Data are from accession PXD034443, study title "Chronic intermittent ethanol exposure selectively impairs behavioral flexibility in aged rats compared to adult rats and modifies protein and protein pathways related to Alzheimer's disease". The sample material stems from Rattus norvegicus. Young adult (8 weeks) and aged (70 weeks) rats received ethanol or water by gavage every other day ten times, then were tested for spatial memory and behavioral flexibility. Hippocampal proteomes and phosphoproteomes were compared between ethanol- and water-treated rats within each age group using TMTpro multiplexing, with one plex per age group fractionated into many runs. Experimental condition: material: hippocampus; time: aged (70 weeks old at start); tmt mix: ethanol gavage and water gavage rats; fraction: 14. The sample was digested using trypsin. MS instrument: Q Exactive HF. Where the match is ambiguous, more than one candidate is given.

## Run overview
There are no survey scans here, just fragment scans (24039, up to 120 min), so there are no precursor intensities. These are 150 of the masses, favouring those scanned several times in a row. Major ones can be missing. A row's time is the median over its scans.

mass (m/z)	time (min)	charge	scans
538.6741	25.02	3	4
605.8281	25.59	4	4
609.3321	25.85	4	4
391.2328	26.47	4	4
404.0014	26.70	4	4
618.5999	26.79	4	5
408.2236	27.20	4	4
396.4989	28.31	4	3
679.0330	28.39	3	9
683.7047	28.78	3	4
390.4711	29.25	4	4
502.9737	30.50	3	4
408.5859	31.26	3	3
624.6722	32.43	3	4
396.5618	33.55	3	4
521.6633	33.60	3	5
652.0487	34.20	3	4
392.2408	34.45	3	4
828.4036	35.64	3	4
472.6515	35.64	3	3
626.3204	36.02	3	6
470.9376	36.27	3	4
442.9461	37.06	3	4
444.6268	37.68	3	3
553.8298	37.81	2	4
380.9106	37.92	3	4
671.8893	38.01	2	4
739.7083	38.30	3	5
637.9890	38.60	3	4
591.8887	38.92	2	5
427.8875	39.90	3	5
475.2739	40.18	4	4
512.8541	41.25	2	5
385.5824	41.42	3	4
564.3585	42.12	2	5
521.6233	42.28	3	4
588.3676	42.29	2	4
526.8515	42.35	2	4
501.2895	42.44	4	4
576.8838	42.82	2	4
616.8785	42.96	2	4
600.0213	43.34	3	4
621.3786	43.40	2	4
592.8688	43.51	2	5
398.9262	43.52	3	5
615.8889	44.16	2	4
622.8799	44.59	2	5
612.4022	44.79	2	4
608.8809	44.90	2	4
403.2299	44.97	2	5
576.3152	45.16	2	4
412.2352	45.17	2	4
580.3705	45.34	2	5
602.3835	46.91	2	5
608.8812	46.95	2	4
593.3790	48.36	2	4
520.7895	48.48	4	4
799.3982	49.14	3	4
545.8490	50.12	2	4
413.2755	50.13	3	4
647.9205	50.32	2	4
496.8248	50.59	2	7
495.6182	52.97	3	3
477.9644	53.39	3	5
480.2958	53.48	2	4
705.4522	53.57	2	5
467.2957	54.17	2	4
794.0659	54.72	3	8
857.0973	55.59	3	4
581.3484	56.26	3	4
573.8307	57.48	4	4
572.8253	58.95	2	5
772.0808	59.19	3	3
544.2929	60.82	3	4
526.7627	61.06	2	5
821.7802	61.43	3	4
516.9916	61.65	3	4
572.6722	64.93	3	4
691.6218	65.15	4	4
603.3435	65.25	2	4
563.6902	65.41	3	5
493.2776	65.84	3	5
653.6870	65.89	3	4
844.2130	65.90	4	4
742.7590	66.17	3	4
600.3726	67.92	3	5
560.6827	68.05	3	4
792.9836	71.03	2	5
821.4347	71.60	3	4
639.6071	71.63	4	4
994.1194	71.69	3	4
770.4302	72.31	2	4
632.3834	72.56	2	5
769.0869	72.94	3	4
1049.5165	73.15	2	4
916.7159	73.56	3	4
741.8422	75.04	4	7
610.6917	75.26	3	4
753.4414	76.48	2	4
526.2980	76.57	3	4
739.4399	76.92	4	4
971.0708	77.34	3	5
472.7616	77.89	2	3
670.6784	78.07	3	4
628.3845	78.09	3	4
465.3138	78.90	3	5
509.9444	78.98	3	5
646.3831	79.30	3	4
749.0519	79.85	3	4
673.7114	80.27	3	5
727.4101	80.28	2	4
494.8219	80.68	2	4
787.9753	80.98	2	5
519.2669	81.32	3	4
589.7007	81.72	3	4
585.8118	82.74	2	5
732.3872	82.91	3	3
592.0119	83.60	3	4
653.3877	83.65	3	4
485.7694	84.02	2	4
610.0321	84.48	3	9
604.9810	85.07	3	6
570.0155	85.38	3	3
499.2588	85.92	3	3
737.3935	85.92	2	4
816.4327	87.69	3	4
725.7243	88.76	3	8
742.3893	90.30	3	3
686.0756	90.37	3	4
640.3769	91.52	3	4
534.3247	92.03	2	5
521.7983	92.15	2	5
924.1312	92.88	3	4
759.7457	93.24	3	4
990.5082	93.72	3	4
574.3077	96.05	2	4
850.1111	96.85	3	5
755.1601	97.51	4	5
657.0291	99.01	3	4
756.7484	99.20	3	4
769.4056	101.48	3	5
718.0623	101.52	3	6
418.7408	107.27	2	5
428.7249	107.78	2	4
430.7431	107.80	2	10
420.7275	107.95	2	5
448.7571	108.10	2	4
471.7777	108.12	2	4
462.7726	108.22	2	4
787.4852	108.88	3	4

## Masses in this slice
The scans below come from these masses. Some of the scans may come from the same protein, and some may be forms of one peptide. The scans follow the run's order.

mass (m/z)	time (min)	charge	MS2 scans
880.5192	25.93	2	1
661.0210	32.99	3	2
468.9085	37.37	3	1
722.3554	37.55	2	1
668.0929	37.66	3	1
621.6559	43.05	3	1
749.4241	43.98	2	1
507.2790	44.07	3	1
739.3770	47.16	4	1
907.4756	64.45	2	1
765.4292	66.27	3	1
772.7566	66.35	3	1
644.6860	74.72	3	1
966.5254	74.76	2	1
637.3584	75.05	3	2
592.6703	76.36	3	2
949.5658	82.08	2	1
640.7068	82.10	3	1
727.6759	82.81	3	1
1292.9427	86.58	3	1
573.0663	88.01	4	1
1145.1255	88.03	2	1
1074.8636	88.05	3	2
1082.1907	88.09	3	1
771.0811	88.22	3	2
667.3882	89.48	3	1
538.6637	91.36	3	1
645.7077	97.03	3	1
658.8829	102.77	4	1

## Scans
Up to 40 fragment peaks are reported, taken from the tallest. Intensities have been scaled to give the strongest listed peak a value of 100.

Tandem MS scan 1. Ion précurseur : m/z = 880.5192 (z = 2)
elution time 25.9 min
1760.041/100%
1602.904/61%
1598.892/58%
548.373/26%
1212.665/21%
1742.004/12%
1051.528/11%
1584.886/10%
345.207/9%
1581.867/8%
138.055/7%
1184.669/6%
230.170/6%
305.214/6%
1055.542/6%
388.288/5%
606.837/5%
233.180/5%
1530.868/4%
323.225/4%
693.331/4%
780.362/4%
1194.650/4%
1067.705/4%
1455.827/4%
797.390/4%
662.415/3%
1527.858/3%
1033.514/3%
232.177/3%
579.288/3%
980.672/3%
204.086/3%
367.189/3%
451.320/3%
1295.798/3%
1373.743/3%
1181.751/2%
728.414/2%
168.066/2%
Labelled peaks: y1 451.320, y2 548.373, y3 980.672, y4 1067.705, y5 1181.751, y6 1295.798, b2 579.288, b3 693.331, b4 780.362, b5 1212.665, b5(2+) 606.837, b5-H2O 1194.650, a5 1184.669, p 1760.041, tag ion 305.214
Plausible peptides:
  (tmtpro)-C(cam)NNSK(tmtpro)PK(tmtpro): 99%

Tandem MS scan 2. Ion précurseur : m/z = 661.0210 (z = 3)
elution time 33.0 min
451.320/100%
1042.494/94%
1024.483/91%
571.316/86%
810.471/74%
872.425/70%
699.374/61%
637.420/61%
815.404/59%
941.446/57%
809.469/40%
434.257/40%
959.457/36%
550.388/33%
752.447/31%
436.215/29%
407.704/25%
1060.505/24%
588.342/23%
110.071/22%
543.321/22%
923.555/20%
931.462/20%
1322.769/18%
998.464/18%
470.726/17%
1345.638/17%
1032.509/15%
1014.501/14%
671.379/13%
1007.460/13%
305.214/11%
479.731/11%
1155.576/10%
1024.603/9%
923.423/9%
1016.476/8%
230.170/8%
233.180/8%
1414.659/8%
Labelled peaks: y1 451.320, y2 550.388, y3 637.420, y4 752.447, y5 809.469, b1 434.257, b2 571.316, b3 699.374, b4(2+) 407.704, b5(2+) 436.215, b6(2+) 479.731, b6-H2O(2+) 470.726, a2 543.321, a3 671.379, imm H 110.071, tag ion 305.214
Plausible peptides:
  (tmtpro)-EHQDGSTLGDSVK(tmtpro): 99%

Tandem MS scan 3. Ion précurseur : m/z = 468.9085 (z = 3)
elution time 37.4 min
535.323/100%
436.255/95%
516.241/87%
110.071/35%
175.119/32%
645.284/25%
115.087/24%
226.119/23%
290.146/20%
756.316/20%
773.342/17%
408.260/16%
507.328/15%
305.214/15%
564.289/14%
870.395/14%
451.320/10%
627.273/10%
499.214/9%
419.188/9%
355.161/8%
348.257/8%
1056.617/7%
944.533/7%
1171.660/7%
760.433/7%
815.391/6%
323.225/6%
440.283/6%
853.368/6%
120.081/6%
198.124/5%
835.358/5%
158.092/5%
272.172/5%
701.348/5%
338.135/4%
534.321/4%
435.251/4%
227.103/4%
Labelled peaks: y1 175.119, y2 290.146, y3 419.188, y4 516.241, y5 645.284, y6 773.342, y7 870.395, b1 436.255, b2 535.323, b4 760.433, y1-NH3 158.092, y4-NH3 499.214, y5-H2O 627.273, y6-NH3 756.316, y7-NH3 853.368, a1 408.260, a2 507.328, internal PQ-CO 198.124, internal PQ 226.119, internal EP 227.103, internal PQE 355.161, tag ion 305.214
Plausible peptides:
  (tmtpro)-MVPQEPEDR: 99%

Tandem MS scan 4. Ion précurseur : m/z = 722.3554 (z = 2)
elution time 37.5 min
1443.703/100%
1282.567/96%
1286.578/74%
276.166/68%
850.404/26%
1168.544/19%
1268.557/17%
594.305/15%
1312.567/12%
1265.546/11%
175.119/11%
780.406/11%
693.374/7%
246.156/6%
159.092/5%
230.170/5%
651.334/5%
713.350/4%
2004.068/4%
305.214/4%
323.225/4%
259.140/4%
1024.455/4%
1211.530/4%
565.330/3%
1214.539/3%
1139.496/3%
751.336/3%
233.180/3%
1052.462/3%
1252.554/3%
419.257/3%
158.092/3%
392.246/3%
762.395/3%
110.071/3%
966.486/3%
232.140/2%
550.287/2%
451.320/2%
Labelled peaks: y1 175.119, y2 276.166, y6 751.336, y7 850.404, y9 1052.462, b1 392.246, b3 594.305, b4 693.374, b5 780.406, b6 966.486, b8 1168.544, y1-NH3 158.092, y2-NH3 259.140, b5-H2O 762.395, p-H2O(2+) 713.350, p 1443.703, imm W 159.092, tag ion 305.214
Plausible peptides:
  (tmtpro)-SSDVSWSDTR: 99%

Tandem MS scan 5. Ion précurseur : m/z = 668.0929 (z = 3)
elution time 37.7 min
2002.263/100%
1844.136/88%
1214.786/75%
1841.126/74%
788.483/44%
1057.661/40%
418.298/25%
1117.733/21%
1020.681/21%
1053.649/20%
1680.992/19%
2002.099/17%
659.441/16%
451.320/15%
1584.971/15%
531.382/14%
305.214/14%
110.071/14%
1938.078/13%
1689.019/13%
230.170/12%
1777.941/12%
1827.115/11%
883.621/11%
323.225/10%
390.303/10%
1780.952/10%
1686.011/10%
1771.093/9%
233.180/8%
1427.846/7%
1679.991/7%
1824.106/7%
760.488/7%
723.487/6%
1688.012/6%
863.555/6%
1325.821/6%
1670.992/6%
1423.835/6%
Labelled peaks: y1 451.320, y2 883.621, y3 1020.681, y4 1117.733, y5 1214.786, y8 1584.971, b1 418.298, b2 531.382, b3 659.441, b4 788.483, y6-H2O 1325.821, a1 390.303, a4 760.488, p 2002.263, imm H 110.071, tag ion 305.214
Plausible peptides:
  (tmtpro)-IIQEPPHK(tmtpro)K(tmtpro): 99%

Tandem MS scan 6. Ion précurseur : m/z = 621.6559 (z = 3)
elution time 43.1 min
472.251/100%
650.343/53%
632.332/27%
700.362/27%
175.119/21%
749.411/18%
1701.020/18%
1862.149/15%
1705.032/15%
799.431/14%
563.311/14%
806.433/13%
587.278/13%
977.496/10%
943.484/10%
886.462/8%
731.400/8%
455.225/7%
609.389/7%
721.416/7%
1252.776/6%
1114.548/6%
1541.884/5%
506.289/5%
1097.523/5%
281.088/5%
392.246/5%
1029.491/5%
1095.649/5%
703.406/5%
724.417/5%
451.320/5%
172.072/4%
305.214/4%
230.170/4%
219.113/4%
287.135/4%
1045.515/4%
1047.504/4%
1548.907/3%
Labelled peaks: y1 175.119, y4 472.251, y5 587.278, y6 700.362, y7 799.431, y8 886.462, y9 943.484, y11 1114.548, b1 392.246, b3 506.289, b4 563.311, b5 650.343, b6 749.411, b7 806.433, b9 977.496, y2-NH3 287.135, y4-NH3 455.225, y11-NH3 1097.523, b5-H2O 632.332, b6-H2O 731.400, b10-NH3 1047.504, a6 721.416, internal GN 172.072, tag ion 305.214
Plausible peptides:
  (tmtpro)-SGGGSVGNGSVLDPAER: 99%

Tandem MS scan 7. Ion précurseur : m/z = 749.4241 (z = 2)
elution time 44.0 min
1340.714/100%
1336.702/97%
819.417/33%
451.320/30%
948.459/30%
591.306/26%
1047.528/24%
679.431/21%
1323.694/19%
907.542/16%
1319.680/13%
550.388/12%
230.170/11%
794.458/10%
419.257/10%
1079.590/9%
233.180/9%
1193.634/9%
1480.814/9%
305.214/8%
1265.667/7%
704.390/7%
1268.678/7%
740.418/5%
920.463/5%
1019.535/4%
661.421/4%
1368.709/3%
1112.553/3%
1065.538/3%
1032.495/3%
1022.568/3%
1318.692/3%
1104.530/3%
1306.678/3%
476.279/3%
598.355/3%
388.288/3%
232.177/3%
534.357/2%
Labelled peaks: y1 451.320, y2 550.388, y3 679.431, y4 794.458, y5 907.542, y6 1022.568, y7 1079.590, b1 419.257, b2 476.279, b3 591.306, b4 704.390, b5 819.417, b6 948.459, b7 1047.528, y3-H2O 661.421, a6 920.463, a7 1019.535, p-H2O(2+) 740.418, tag ion 305.214
Plausible peptides:
  (tmtpro)-NGDLDEVK(tmtpro): 99%

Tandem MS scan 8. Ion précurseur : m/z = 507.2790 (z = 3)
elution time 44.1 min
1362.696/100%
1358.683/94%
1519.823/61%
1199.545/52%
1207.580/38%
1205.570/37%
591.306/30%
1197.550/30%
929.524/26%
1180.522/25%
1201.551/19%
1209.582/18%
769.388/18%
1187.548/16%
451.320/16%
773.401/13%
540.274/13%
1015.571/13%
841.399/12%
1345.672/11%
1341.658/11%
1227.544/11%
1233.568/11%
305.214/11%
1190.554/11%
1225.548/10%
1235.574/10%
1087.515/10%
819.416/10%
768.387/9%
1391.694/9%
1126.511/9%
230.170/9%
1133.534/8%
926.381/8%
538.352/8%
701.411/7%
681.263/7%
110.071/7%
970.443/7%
Labelled peaks: y1 451.320, y5 929.524, b3 591.306, b5 841.399, b6 970.443, p 1519.823, tag ion 305.214
Plausible peptides:
  (tmtpro)-NGDLDEVK(tmtpro) with a sodium ion in place of a proton (+21.982 Da) (unlocalised): 40%
  something unlisted: 60%

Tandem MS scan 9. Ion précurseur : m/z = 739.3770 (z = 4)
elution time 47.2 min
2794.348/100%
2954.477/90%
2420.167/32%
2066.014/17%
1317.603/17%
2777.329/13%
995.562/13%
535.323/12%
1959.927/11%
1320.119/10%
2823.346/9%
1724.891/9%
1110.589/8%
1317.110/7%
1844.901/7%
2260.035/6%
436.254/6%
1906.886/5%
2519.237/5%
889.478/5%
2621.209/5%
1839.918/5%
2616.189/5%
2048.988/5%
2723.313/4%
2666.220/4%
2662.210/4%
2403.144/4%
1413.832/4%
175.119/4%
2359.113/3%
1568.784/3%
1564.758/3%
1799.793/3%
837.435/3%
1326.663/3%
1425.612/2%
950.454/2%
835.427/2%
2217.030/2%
Relative to scan 3, this peptide measures about 1549.78 Da heavier. Recurring here: that scan's b1, b2 and y1. Moved by the same mass: scan 3's y2 to 1839.918 (y12 here), y4 to 2066.014 (y14 here), y7 to 2420.167 (y17 here).
Labelled peaks: y1 175.119, y5 995.562, y6 1110.589, y8 1326.663, y10 1568.784, y11 1724.891, y12 1839.918, y14 2066.014, y17 2420.167, y18 2519.237, b1 436.254, b2 535.323, b5 889.478, b13 1844.901, b14 1959.927, b16 2217.030, y14-NH3 2048.988, y17-NH3 2403.144, p 2954.477
Plausible peptides:
  (tmtpro)-MVPQEPEDRLETDDQEMK(tmtpro)R: 99%

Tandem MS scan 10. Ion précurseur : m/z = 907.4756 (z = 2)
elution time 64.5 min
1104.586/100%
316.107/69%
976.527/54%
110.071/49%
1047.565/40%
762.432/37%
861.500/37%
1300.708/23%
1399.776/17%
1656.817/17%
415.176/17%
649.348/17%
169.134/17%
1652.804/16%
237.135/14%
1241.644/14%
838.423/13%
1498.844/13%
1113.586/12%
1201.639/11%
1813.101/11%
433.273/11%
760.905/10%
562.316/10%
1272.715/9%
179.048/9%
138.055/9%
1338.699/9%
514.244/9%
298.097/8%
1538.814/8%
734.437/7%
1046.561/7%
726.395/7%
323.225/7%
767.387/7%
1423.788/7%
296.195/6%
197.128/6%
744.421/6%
Labelled peaks: y1 179.048, y2 316.107, y3 415.176, y4 514.244, y7 767.387, y8 838.423, b1 433.273, b2 562.316, b3 649.348, b4 762.432, b5 861.500, b6 976.527, b7 1047.565, b8 1104.586, b9 1201.639, b10 1300.708, b11 1399.776, b12 1498.844, y2-H2O 298.097, b4-H2O 744.421, a4 734.437, a10 1272.715, internal PV-CO 169.134, internal PV 197.128, internal VH 237.135, internal PVV 296.195, imm H 110.071
Plausible peptides:
  (tmtpro)-QESIVDAGPVVVHC(cam): 99%

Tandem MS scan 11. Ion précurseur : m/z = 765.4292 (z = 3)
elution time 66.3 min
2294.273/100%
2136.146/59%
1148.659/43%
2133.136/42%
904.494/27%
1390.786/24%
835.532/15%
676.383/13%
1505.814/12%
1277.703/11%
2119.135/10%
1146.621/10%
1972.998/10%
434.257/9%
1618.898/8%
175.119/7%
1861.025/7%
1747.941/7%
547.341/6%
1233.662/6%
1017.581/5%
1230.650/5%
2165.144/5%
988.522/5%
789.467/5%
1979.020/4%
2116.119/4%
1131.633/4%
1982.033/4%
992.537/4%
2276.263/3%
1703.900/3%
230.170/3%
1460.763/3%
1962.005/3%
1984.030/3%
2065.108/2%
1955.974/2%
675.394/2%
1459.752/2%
Labelled peaks: y1 175.119, y4 835.532, y7 1148.659, y8 1277.703, y9 1390.786, y10 1505.814, y11 1618.898, y12 1747.941, y13 1861.025, b1 434.257, b2 547.341, b3 676.383, b4 789.467, b5 904.494, b6 1017.581, b7 1146.621, b10 1459.752, y7-NH3 1131.633, p 2294.273, b10 isotope 1460.763
Plausible peptides:
  (tmtpro)-EIEIDIEPTDK(tmtpro)VER: 99%

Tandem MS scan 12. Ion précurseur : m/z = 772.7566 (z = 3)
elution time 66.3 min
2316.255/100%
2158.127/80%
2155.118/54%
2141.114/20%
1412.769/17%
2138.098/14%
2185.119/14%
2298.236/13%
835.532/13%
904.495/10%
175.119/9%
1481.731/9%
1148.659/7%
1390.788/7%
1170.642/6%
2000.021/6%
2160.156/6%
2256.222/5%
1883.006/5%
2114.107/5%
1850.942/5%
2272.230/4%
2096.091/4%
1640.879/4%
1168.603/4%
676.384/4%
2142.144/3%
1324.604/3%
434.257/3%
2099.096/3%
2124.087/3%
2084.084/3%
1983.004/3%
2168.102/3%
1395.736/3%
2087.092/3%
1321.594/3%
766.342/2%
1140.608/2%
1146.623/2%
Labelled peaks: y1 175.119, y4 835.532, y7 1148.659, y9 1412.769, y11 1640.879, y13 1883.006, b1 434.257, b3 676.384, b5 904.495, b7 1168.603, b10 1481.731, b13 2142.144, y9-NH3 1395.736, a7 1140.608, p 2316.255
Plausible peptides:
  (tmtpro)-EIEIDIEPTDK(tmtpro)VER and a sodium ion in place of a proton (+21.982 Da), position not fixed by the fragments: 40%
  something unlisted: 60%

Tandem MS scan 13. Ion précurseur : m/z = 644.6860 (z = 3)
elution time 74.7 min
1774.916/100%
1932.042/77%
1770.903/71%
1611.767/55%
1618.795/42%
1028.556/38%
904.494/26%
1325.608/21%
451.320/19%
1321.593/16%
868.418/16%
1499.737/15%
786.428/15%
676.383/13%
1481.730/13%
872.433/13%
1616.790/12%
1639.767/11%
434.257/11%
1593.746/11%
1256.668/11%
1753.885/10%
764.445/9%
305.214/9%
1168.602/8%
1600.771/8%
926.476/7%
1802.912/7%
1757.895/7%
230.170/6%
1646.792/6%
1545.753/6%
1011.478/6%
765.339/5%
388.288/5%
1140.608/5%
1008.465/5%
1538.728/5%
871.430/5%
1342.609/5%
Against scan 11, the neutral mass is about 362.23 Da lighter. Recurring here: that scan's b1, b3 and b5. Moved by the same mass: scan 11's y9 to 1028.556 (y6 here), y11 to 1256.668 (y8 here).
Labelled peaks: y1 451.320, y4 764.445, y6 1028.556, y8 1256.668, b1 434.257, b3 676.383, b5 904.494, b7 1168.602, b10 1481.730, a7 1140.608, p 1932.042, tag ion 305.214
Plausible peptides:
  (tmtpro)-EIEIDIEPTDK(tmtpro), carrying a sodium ion in place of a proton (+21.982 Da) at an undetermined site: 90%

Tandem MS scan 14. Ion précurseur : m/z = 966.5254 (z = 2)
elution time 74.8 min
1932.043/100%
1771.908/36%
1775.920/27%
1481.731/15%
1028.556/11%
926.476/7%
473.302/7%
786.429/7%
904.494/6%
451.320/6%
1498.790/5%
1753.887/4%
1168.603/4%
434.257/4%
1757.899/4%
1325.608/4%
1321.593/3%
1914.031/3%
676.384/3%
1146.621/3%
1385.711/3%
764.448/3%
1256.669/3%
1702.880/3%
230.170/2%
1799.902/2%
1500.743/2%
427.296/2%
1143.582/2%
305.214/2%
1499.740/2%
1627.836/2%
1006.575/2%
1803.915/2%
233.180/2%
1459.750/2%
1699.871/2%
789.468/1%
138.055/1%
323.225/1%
Same neutral mass as scan 13, at another charge and at about the same time. Recurring here: that scan's b3, b5, b7, b10, y1, y4, y6 and y8.
Labelled peaks: y1 451.320, y4 764.448, y6 1028.556, y7 1143.582, y8 1256.669, y9 1385.711, y10 1498.790, b1 434.257, b3 676.384, b4 789.468, b5 904.494, b7 1168.603, b10 1481.731, p 1932.043, tag ion 305.214
Plausible peptides:
  (tmtpro)-EIEIDIEPTDK(tmtpro), carrying a sodium ion in place of a proton (+21.982 Da) at an undetermined site: 90%

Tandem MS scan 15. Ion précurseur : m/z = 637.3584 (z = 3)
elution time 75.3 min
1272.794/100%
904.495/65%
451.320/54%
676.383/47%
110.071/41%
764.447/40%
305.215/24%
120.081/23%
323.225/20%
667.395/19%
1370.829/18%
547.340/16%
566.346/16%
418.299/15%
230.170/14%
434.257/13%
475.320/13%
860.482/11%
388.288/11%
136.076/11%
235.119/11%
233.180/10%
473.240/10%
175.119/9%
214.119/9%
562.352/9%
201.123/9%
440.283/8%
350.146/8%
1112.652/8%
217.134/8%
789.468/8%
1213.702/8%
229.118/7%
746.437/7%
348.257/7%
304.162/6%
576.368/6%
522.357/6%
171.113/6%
Compared with scan 13, the neutral mass is about 21.98 Da lighter. The peaks in common include that scan's b1, b3, b5, y1 and y4.
Labelled peaks: y1 451.320, y2 566.346, y3 667.395, y4 764.447, b1 434.257, b2 547.340, b3 676.383, b4 789.468, b5 904.495, y4-H2O 746.437, tag ion 305.215
Plausible peptides:
  (tmtpro)-EIEIDIEPTDK(tmtpro): 99%

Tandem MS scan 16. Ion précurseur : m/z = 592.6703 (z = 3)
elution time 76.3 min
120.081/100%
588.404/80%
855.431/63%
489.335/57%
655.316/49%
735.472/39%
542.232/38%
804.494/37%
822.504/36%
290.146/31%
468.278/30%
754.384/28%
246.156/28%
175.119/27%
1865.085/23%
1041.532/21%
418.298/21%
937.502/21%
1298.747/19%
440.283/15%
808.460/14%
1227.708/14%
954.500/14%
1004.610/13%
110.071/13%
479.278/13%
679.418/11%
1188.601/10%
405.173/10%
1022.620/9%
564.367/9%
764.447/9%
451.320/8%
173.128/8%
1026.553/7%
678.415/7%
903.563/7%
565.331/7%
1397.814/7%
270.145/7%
Labelled peaks: y1 175.119, y2 290.146, y3 405.173, y4 542.232, y5 655.316, y6 754.384, y7 855.431, y8 954.500, y9 1041.532, y10 1188.601, b1 418.298, b2 489.335, b3 588.404, b4 735.472, b5 822.504, b7 1022.620, b5-H2O 804.494, b6-H2O 903.563, b7-H2O 1004.610, imm H 110.071, imm F 120.081
Plausible peptides:
  (tmtpro)-IAVFSVTVLHDDR: 99%

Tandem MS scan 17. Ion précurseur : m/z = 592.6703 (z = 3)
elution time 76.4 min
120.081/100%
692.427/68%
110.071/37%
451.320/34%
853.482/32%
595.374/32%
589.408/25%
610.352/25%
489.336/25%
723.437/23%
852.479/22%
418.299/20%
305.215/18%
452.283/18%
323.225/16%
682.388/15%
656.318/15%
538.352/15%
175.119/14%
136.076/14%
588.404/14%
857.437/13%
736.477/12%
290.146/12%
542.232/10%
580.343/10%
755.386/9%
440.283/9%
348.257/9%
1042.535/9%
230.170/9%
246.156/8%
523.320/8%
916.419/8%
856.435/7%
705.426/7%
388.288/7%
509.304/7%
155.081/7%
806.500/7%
Same precursor as scan 16 and at about the same time. The peaks in common include scan 16's b1, b2, b3, y1, y2 and y4.
Labelled peaks: y1 175.119, y2 290.146, y4 542.232, b1 418.299, b2 489.336, b3 588.404, imm H 110.071, imm F 120.081, tag ion 305.215
Plausible peptides:
  (tmtpro)-IAVFSVTVLHDDR: 99%

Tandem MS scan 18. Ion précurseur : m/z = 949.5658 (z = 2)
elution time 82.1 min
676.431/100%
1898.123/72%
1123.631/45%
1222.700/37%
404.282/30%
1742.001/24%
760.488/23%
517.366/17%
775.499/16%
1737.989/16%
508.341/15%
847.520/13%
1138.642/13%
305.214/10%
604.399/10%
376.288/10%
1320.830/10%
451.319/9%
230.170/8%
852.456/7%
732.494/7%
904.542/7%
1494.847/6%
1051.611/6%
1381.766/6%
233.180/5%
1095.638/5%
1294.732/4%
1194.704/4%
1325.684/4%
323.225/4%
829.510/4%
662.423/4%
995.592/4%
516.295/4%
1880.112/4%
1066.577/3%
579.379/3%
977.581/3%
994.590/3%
Labelled peaks: y1 451.319, y2 508.341, y3 579.379, y4 676.431, y5 775.499, y6 904.542, y7 1051.611, y8 1138.642, y10 1294.732, y11 1381.766, y12 1494.847, b1 404.282, b2 517.366, b3 604.399, b5 760.488, b6 847.520, b7 994.590, b8 1123.631, b9 1222.700, b6-H2O 829.510, a1 376.288, a5 732.494, a8 1095.638, a9 1194.704, p 1898.123, tag ion 305.214, b7 isotope 995.592
Plausible peptides:
  (tmtpro)-VLSGVSFEVPAGK(tmtpro): 99%

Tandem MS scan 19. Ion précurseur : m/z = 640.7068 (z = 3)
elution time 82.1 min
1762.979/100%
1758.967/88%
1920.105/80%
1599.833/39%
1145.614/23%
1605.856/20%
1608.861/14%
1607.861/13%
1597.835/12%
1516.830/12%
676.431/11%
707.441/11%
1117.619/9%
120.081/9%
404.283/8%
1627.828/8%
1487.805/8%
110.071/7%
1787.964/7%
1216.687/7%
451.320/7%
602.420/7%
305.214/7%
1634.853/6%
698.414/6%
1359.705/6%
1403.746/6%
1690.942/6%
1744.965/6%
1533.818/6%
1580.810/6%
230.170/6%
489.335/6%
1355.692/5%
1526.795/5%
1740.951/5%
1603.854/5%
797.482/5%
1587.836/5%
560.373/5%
Labelled peaks: y1 451.320, y4 676.431, y11 1403.746, y12 1516.830, b1 404.283, b8 1145.614, a8 1117.619, p 1920.105, imm F 120.081, tag ion 305.214
Plausible peptides:
  (tmtpro)-VLSGVSFEVPAGK(tmtpro) with a sodium ion in place of a proton (+21.982 Da); the site is not settled: 40%
  something unlisted: 60%

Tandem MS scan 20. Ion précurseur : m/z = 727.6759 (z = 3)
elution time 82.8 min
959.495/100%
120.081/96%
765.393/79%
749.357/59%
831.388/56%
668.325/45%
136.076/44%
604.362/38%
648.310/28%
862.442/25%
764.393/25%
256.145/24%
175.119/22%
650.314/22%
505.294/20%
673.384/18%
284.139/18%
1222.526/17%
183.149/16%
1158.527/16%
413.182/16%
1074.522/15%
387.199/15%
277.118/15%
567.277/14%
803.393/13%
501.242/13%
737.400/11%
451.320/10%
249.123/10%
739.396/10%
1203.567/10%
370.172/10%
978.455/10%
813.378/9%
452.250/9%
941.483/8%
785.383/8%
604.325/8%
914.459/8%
Labelled peaks: y1 175.119, y3 387.199, y4 501.242, y5 648.310, y6 749.357, y7 862.442, y8 959.495, y9 1074.522, y10 1203.567, b1 452.250, b2 567.277, b3 668.325, b4 831.388, b5 978.455, b7 1222.526, y3-NH3 370.172, y8-H2O 941.483, b3-CH4SO 604.325, b3-H2O 650.314, b4-H2O 813.378, b5-CH4SO 914.459, b7-CH4SO 1158.527, a4 803.393, internal TF 249.123, internal FE 277.118, imm F 120.081, imm Y 136.076
Plausible peptides:
  (tmtpro)-M(ox)DTYFEDPLTFNPDR: 99%

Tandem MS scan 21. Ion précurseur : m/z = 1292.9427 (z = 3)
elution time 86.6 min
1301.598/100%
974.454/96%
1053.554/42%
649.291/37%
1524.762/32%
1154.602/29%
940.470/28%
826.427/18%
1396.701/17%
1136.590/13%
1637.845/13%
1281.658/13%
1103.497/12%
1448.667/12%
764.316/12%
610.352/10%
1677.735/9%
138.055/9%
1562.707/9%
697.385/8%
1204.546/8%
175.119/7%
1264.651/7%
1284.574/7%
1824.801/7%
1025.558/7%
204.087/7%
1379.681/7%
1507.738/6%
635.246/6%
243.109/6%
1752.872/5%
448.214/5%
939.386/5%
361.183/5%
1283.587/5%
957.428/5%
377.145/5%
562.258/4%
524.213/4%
Labelled peaks: y1 175.119, y3 361.183, y4 448.214, y5 562.258, y6 649.291, y7 764.316, y9 974.454, y10 1103.497, y11 1204.546, y12 1301.598, y13 1448.667, y14 1562.707, y15 1677.735, y16 1824.801, b3 610.352, b4 697.385, b5 826.427, b6 940.470, b7 1053.554, b8 1154.602, b10 1396.701, b11 1524.762, b12 1637.845, b13 1752.872, y9-NH3 957.428, y12-H2O 1283.587, y12-NH3 1284.574, b8-H2O 1136.590, b9-H2O 1264.651, b10-NH3 1379.681, b11-NH3 1507.738, a7 1025.558, internal QN 243.109, internal FDN 377.145, internal FDNF 524.213
Plausible peptides:
  (tmtpro)-GTFSENLTQNQIDTAQFDNFPTEPLDSNSGER: 99%

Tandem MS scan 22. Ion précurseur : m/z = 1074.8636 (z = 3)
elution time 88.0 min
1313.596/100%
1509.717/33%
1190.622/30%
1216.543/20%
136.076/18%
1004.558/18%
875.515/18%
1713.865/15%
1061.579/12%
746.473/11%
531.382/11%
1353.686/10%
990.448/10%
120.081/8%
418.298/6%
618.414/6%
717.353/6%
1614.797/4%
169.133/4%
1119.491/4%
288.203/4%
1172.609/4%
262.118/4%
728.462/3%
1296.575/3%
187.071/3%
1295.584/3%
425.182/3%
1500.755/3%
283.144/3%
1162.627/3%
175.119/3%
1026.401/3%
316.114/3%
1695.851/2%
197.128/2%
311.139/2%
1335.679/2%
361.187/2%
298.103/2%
Labelled peaks: y1 175.119, y2 288.203, y6 717.353, y9 990.448, y10 1119.491, y11 1216.543, y12 1313.596, y14 1509.717, b1 418.298, b2 531.382, b3 618.414, b4 746.473, b5 875.515, b6 1004.558, b7 1061.579, b8 1190.622, b9 1353.686, b10 1500.755, b11 1614.797, b12 1713.865, y12-H2O 1295.584, y12-NH3 1296.575, b4-H2O 728.462, b8-H2O 1172.609, b9-H2O 1335.679, b12-H2O 1695.851, a8 1162.627, internal VP-CO 169.133, internal EG 187.071, internal VP 197.128, internal FN 262.118, internal YF-CO 283.144, internal EEG-H2O 298.103, internal YF 311.139, internal EEG 316.114, internal FNV 361.187, internal YFN 425.182, imm F 120.081, imm Y 136.076
Plausible peptides:
  (tmtpro)-LLSQEEGEYFNVPVPPEGSEGNEELR: 99%

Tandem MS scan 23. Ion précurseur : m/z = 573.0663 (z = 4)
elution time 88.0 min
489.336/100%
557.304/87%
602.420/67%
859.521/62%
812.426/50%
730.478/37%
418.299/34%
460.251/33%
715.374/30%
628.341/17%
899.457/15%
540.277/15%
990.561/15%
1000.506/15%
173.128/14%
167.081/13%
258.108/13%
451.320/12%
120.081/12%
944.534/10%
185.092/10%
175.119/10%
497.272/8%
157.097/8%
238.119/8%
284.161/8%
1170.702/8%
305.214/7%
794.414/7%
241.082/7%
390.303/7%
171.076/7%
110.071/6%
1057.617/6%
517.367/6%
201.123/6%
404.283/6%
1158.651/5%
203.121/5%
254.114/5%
Labelled peaks: y1 175.119, y4 460.251, y5 557.304, y6 628.341, y7 715.374, y8 812.426, y9 899.457, y10 1000.506, b1 418.299, b2 489.336, b3 602.420, b4 730.478, b5 859.521, b6 990.561, y5-NH3 540.277, y8-H2O 794.414, b8-H2O 1158.651, a1 390.303, internal SP-CO 157.097, internal SP-H2O 167.081, internal SL-CO 173.128, internal SP 185.092, internal SL 201.123, internal QE 258.108, tag ion 305.214
Plausible peptides:
  (tmtpro)-LAIQEMVSLTSPSAPPTSR: 99%

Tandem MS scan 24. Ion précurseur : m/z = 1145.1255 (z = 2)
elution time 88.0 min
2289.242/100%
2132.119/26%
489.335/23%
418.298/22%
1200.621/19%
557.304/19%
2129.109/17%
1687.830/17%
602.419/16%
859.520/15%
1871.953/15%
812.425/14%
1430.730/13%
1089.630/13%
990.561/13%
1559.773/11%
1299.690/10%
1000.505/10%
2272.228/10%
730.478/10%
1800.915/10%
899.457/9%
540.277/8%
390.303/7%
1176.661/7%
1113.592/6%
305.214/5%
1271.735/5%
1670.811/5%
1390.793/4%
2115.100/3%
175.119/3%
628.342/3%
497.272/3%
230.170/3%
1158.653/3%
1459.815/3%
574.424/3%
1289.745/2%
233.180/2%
The same neutral mass as scan 23, at another charge and at about the same time. The peaks in common include scan 23's b5, b6, y1, y5, y6, y8, y9 and y10.
Labelled peaks: y1 175.119, y5 557.304, y6 628.342, y8 812.425, y9 899.457, y10 1000.505, y11 1113.592, y12 1200.621, y13 1299.690, y14 1430.730, y15 1559.773, y16 1687.830, y17 1800.915, y18 1871.953, b1 418.298, b2 489.335, b3 602.419, b4 730.478, b5 859.520, b6 990.561, b7 1089.630, b8 1176.661, b9 1289.745, b10 1390.793, y5-NH3 540.277, y16-NH3 1670.811, b8-H2O 1158.653, b9-H2O 1271.735, b11-H2O 1459.815, a1 390.303, a3 574.424, p 2289.242, tag ion 305.214
Plausible peptides:
  (tmtpro)-LAIQEMVSLTSPSAPPTSR: 99%

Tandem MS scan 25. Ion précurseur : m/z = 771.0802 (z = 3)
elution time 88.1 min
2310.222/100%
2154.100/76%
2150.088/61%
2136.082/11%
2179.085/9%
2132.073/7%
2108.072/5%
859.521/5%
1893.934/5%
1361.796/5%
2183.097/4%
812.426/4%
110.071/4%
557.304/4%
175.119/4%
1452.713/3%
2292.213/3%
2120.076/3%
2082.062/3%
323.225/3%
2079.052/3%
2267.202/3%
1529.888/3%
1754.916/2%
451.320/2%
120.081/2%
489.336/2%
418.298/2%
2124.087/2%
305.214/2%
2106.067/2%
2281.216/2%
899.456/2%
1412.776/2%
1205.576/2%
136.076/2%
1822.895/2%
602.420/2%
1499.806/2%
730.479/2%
Labelled peaks: -
Plausible peptides: none found

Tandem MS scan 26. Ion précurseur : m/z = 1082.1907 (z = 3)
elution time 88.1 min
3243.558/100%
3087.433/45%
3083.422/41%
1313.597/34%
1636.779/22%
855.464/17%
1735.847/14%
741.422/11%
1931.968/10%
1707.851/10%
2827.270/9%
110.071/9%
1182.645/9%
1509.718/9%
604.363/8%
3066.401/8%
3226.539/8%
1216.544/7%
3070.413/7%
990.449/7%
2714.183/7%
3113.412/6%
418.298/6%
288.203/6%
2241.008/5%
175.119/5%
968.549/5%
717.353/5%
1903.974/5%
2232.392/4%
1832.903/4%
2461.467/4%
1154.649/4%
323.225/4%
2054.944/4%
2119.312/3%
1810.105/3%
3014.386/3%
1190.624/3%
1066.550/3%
Labelled peaks: -
Plausible peptides: no confident match

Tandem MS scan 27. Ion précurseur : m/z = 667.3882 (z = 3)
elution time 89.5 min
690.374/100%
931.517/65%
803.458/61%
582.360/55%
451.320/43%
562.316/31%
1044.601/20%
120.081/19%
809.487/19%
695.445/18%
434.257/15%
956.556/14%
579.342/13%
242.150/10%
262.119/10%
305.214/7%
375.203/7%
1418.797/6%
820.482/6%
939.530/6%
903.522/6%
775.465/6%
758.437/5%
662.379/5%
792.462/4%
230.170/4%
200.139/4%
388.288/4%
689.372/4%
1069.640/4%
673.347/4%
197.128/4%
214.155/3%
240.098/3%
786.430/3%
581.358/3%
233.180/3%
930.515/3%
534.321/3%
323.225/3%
Labelled peaks: y1 451.320, y2 582.360, y3 695.445, y4 809.487, y5 956.556, y6 1069.640, b1 434.257, b2 562.316, b3 690.374, b4 803.458, b5 931.517, b6 1044.601, b9 1418.797, y4-NH3 792.462, y5-NH3 939.530, b3-NH3 673.347, b4-NH3 786.430, a2 534.321, a3 662.379, a4 775.465, a5 903.522, internal QL-CO 214.155, internal QL 242.150, internal FN 262.119, internal IFN 375.203, imm F 120.081, tag ion 305.214
Plausible peptides:
  (tmtpro)-EQQLQIFNLMK(tmtpro): 99%

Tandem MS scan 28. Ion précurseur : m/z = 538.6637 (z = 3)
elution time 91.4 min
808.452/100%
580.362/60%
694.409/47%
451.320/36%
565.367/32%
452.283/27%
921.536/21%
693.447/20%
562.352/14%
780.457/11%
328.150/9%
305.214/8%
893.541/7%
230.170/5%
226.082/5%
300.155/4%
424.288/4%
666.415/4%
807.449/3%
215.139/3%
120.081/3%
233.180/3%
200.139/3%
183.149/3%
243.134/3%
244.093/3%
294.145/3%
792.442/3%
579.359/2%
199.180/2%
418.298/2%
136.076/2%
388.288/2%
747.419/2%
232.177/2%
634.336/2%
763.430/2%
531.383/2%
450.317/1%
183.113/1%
Labelled peaks: y1 451.320, y2 580.362, y3 693.447, b1 452.283, b2 565.367, b3 694.409, b4 808.452, b5 921.536, y2-H2O 562.352, a1 424.288, a3 666.415, a4 780.457, a5 893.541, internal LE-CO 215.139, internal EN-H2O 226.082, internal LE 243.134, internal EN 244.093, imm F 120.081, tag ion 305.214
Plausible peptides:
  (tmtpro)-FLENLLEK(tmtpro): 99%

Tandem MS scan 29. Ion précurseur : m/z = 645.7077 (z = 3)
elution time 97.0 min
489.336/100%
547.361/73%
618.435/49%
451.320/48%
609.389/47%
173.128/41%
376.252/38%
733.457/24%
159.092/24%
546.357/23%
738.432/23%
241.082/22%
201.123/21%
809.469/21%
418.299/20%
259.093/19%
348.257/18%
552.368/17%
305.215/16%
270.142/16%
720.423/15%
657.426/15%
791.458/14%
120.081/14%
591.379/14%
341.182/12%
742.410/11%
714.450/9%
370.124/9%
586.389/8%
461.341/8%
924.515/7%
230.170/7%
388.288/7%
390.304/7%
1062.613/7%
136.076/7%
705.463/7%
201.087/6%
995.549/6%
Labelled peaks: y1 451.320, y2 552.368, y3 609.389, y4 738.432, y5 809.469, b2 201.123, b8 742.410, y3-H2O 591.379, y4-H2O 720.423, y5-H2O 791.458, y8-H2O 1062.613, b3-H2O 270.142, b4-H2O 341.182, b10-H2O 924.515, b11-H2O 995.549, a2 173.128, tag ion 305.215
Plausible peptides:
  SLSALGNVISALAEGTK(tmtpro): 90%

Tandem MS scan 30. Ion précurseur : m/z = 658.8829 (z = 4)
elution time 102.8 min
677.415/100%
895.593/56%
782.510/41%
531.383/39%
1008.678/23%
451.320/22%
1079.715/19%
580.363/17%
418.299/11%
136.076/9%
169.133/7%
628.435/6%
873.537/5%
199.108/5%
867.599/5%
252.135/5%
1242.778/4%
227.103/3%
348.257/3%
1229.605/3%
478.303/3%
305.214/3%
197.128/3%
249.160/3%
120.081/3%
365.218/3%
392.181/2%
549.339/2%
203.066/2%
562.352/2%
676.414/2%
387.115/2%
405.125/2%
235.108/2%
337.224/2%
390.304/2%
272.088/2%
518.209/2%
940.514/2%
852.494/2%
Labelled peaks: y1 451.320, y2 580.363, y3 677.415, y5 873.537, b1 418.299, b2 531.383, b3 628.435, b5 782.510, b6 895.593, b7 1008.678, b8 1079.715, b9 1242.778, y2-H2O 562.352, a1 390.304, a6 867.599, internal PV-CO 169.133, internal PV 197.128, internal PE-CO 199.108, internal DS 203.066, internal PE 227.103, internal AY 235.108, internal PPG 252.135, internal LPPG 365.218, internal YLD 392.181, internal DSSD 405.125, internal PPGLL 478.303, internal PPGLLA 549.339, imm Y 136.076, tag ion 305.214
Plausible peptides:
  (tmtpro)-ILPPGLLAYLDSSDPVPEK(tmtpro): 99%

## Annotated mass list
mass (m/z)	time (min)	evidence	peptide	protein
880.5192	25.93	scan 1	(tmtpro)-C(cam)NNSK(tmtpro)PK(tmtpro)	Ptpn11
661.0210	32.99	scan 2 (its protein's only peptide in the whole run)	(tmtpro)-EHQDGSTLGDSVK(tmtpro)	Btbd8 (rests on one peptide)
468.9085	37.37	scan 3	(tmtpro)-MVPQEPEDR	Camk4
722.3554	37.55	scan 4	(tmtpro)-SSDVSWSDTR	Tcerg1
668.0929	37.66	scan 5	(tmtpro)-IIQEPPHK(tmtpro)K(tmtpro)	Tcerg1
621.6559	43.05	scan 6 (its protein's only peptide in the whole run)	(tmtpro)-SGGGSVGNGSVLDPAER	Plec (rests on one peptide)
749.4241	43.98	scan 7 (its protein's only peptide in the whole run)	(tmtpro)-NGDLDEVK(tmtpro)	Mtpn (rests on one peptide)
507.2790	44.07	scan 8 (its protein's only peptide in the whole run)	(tmtpro)-NGDLDEVK(tmtpro) plus a sodium ion in place of a proton (+21.982 Da), site not determined (only a guess)	Mtpn, if the peptide is right (rests on one peptide)
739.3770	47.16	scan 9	(tmtpro)-MVPQEPEDRLETDDQEMK(tmtpro)R	Camk4
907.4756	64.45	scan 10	(tmtpro)-QESIVDAGPVVVHC(cam)	Ptpn11
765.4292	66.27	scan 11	(tmtpro)-EIEIDIEPTDK(tmtpro)VER	Nedd8
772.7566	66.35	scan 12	(tmtpro)-EIEIDIEPTDK(tmtpro)VER + a sodium ion in place of a proton (+21.982 Da) (site open) (only a guess)	Nedd8, if the peptide is right
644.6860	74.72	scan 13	(tmtpro)-EIEIDIEPTDK(tmtpro) with a sodium ion in place of a proton (+21.982 Da); the site is not settled	Nedd8
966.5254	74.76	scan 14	(tmtpro)-EIEIDIEPTDK(tmtpro) with a sodium ion in place of a proton (+21.982 Da); the site is not settled	Nedd8
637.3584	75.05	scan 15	(tmtpro)-EIEIDIEPTDK(tmtpro)	Nedd8
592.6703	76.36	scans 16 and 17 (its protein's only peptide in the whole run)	(tmtpro)-IAVFSVTVLHDDR	Dip2a (rests on one peptide)
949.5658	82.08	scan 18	(tmtpro)-VLSGVSFEVPAGK(tmtpro)	Abcb7
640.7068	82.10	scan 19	(tmtpro)-VLSGVSFEVPAGK(tmtpro) and a sodium ion in place of a proton (+21.982 Da), position not fixed by the fragments (only a guess)	Abcb7, if the peptide is right
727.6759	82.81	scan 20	(tmtpro)-M(ox)DTYFEDPLTFNPDR	Cyp46a1
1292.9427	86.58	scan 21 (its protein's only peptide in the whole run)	(tmtpro)-GTFSENLTQNQIDTAQFDNFPTEPLDSNSGER	Dcaf6 (rests on one peptide)
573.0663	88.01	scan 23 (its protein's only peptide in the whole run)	(tmtpro)-LAIQEMVSLTSPSAPPTSR	Ppfia4 (rests on one peptide)
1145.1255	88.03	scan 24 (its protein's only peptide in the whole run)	(tmtpro)-LAIQEMVSLTSPSAPPTSR	Ppfia4 (rests on one peptide)
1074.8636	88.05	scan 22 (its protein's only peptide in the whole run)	(tmtpro)-LLSQEEGEYFNVPVPPEGSEGNEELR	Prkcb (rests on one peptide)
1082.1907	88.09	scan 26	no label	-
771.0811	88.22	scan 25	no label	-
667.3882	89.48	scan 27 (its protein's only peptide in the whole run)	(tmtpro)-EQQLQIFNLMK(tmtpro)	Rgs12 (rests on one peptide)
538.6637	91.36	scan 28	(tmtpro)-FLENLLEK(tmtpro)	Dnajc13
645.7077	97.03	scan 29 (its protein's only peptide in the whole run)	SLSALGNVISALAEGTK(tmtpro)	Kif5c (or a close relative) (rests on one peptide)
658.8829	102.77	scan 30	(tmtpro)-ILPPGLLAYLDSSDPVPEK(tmtpro)	Dnajc13

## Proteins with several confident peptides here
- Scans 1 and 10: 2 peptides of Tyrosine-protein phosphatase non-receptor type 11 (Ptpn11, P41499). These scans cover residues 318-324 and 446-459 of its 593 residues.
- Scans 3 and 9: 2 peptides of Calcium/calmodulin-dependent protein kinase type IV (Camk4, P13234). These scans cover residues 417-435 of its 474 residues.
- Scans 4 and 5: 2 peptides of Transcription elongation regulator 1 (Tcerg1, A0ABK0LU61). These scans cover residues 582-590 and 924-933 of its 1109 residues.
- Scans 11, 13, 14 and 15: 2 peptides of Ubiquitin-like protein NEDD8 (Nedd8, Q71UE8). These scans cover residues 12-25 of its 81 residues. Scan 12 may belong here too.
- Scans 28 and 30: 2 peptides of DnaJ heat shock protein family (Hsp40) member C13 (Dnajc13, A0A8I6AFJ7). These scans cover residues 507-514 and 655-673 of its 2251 residues.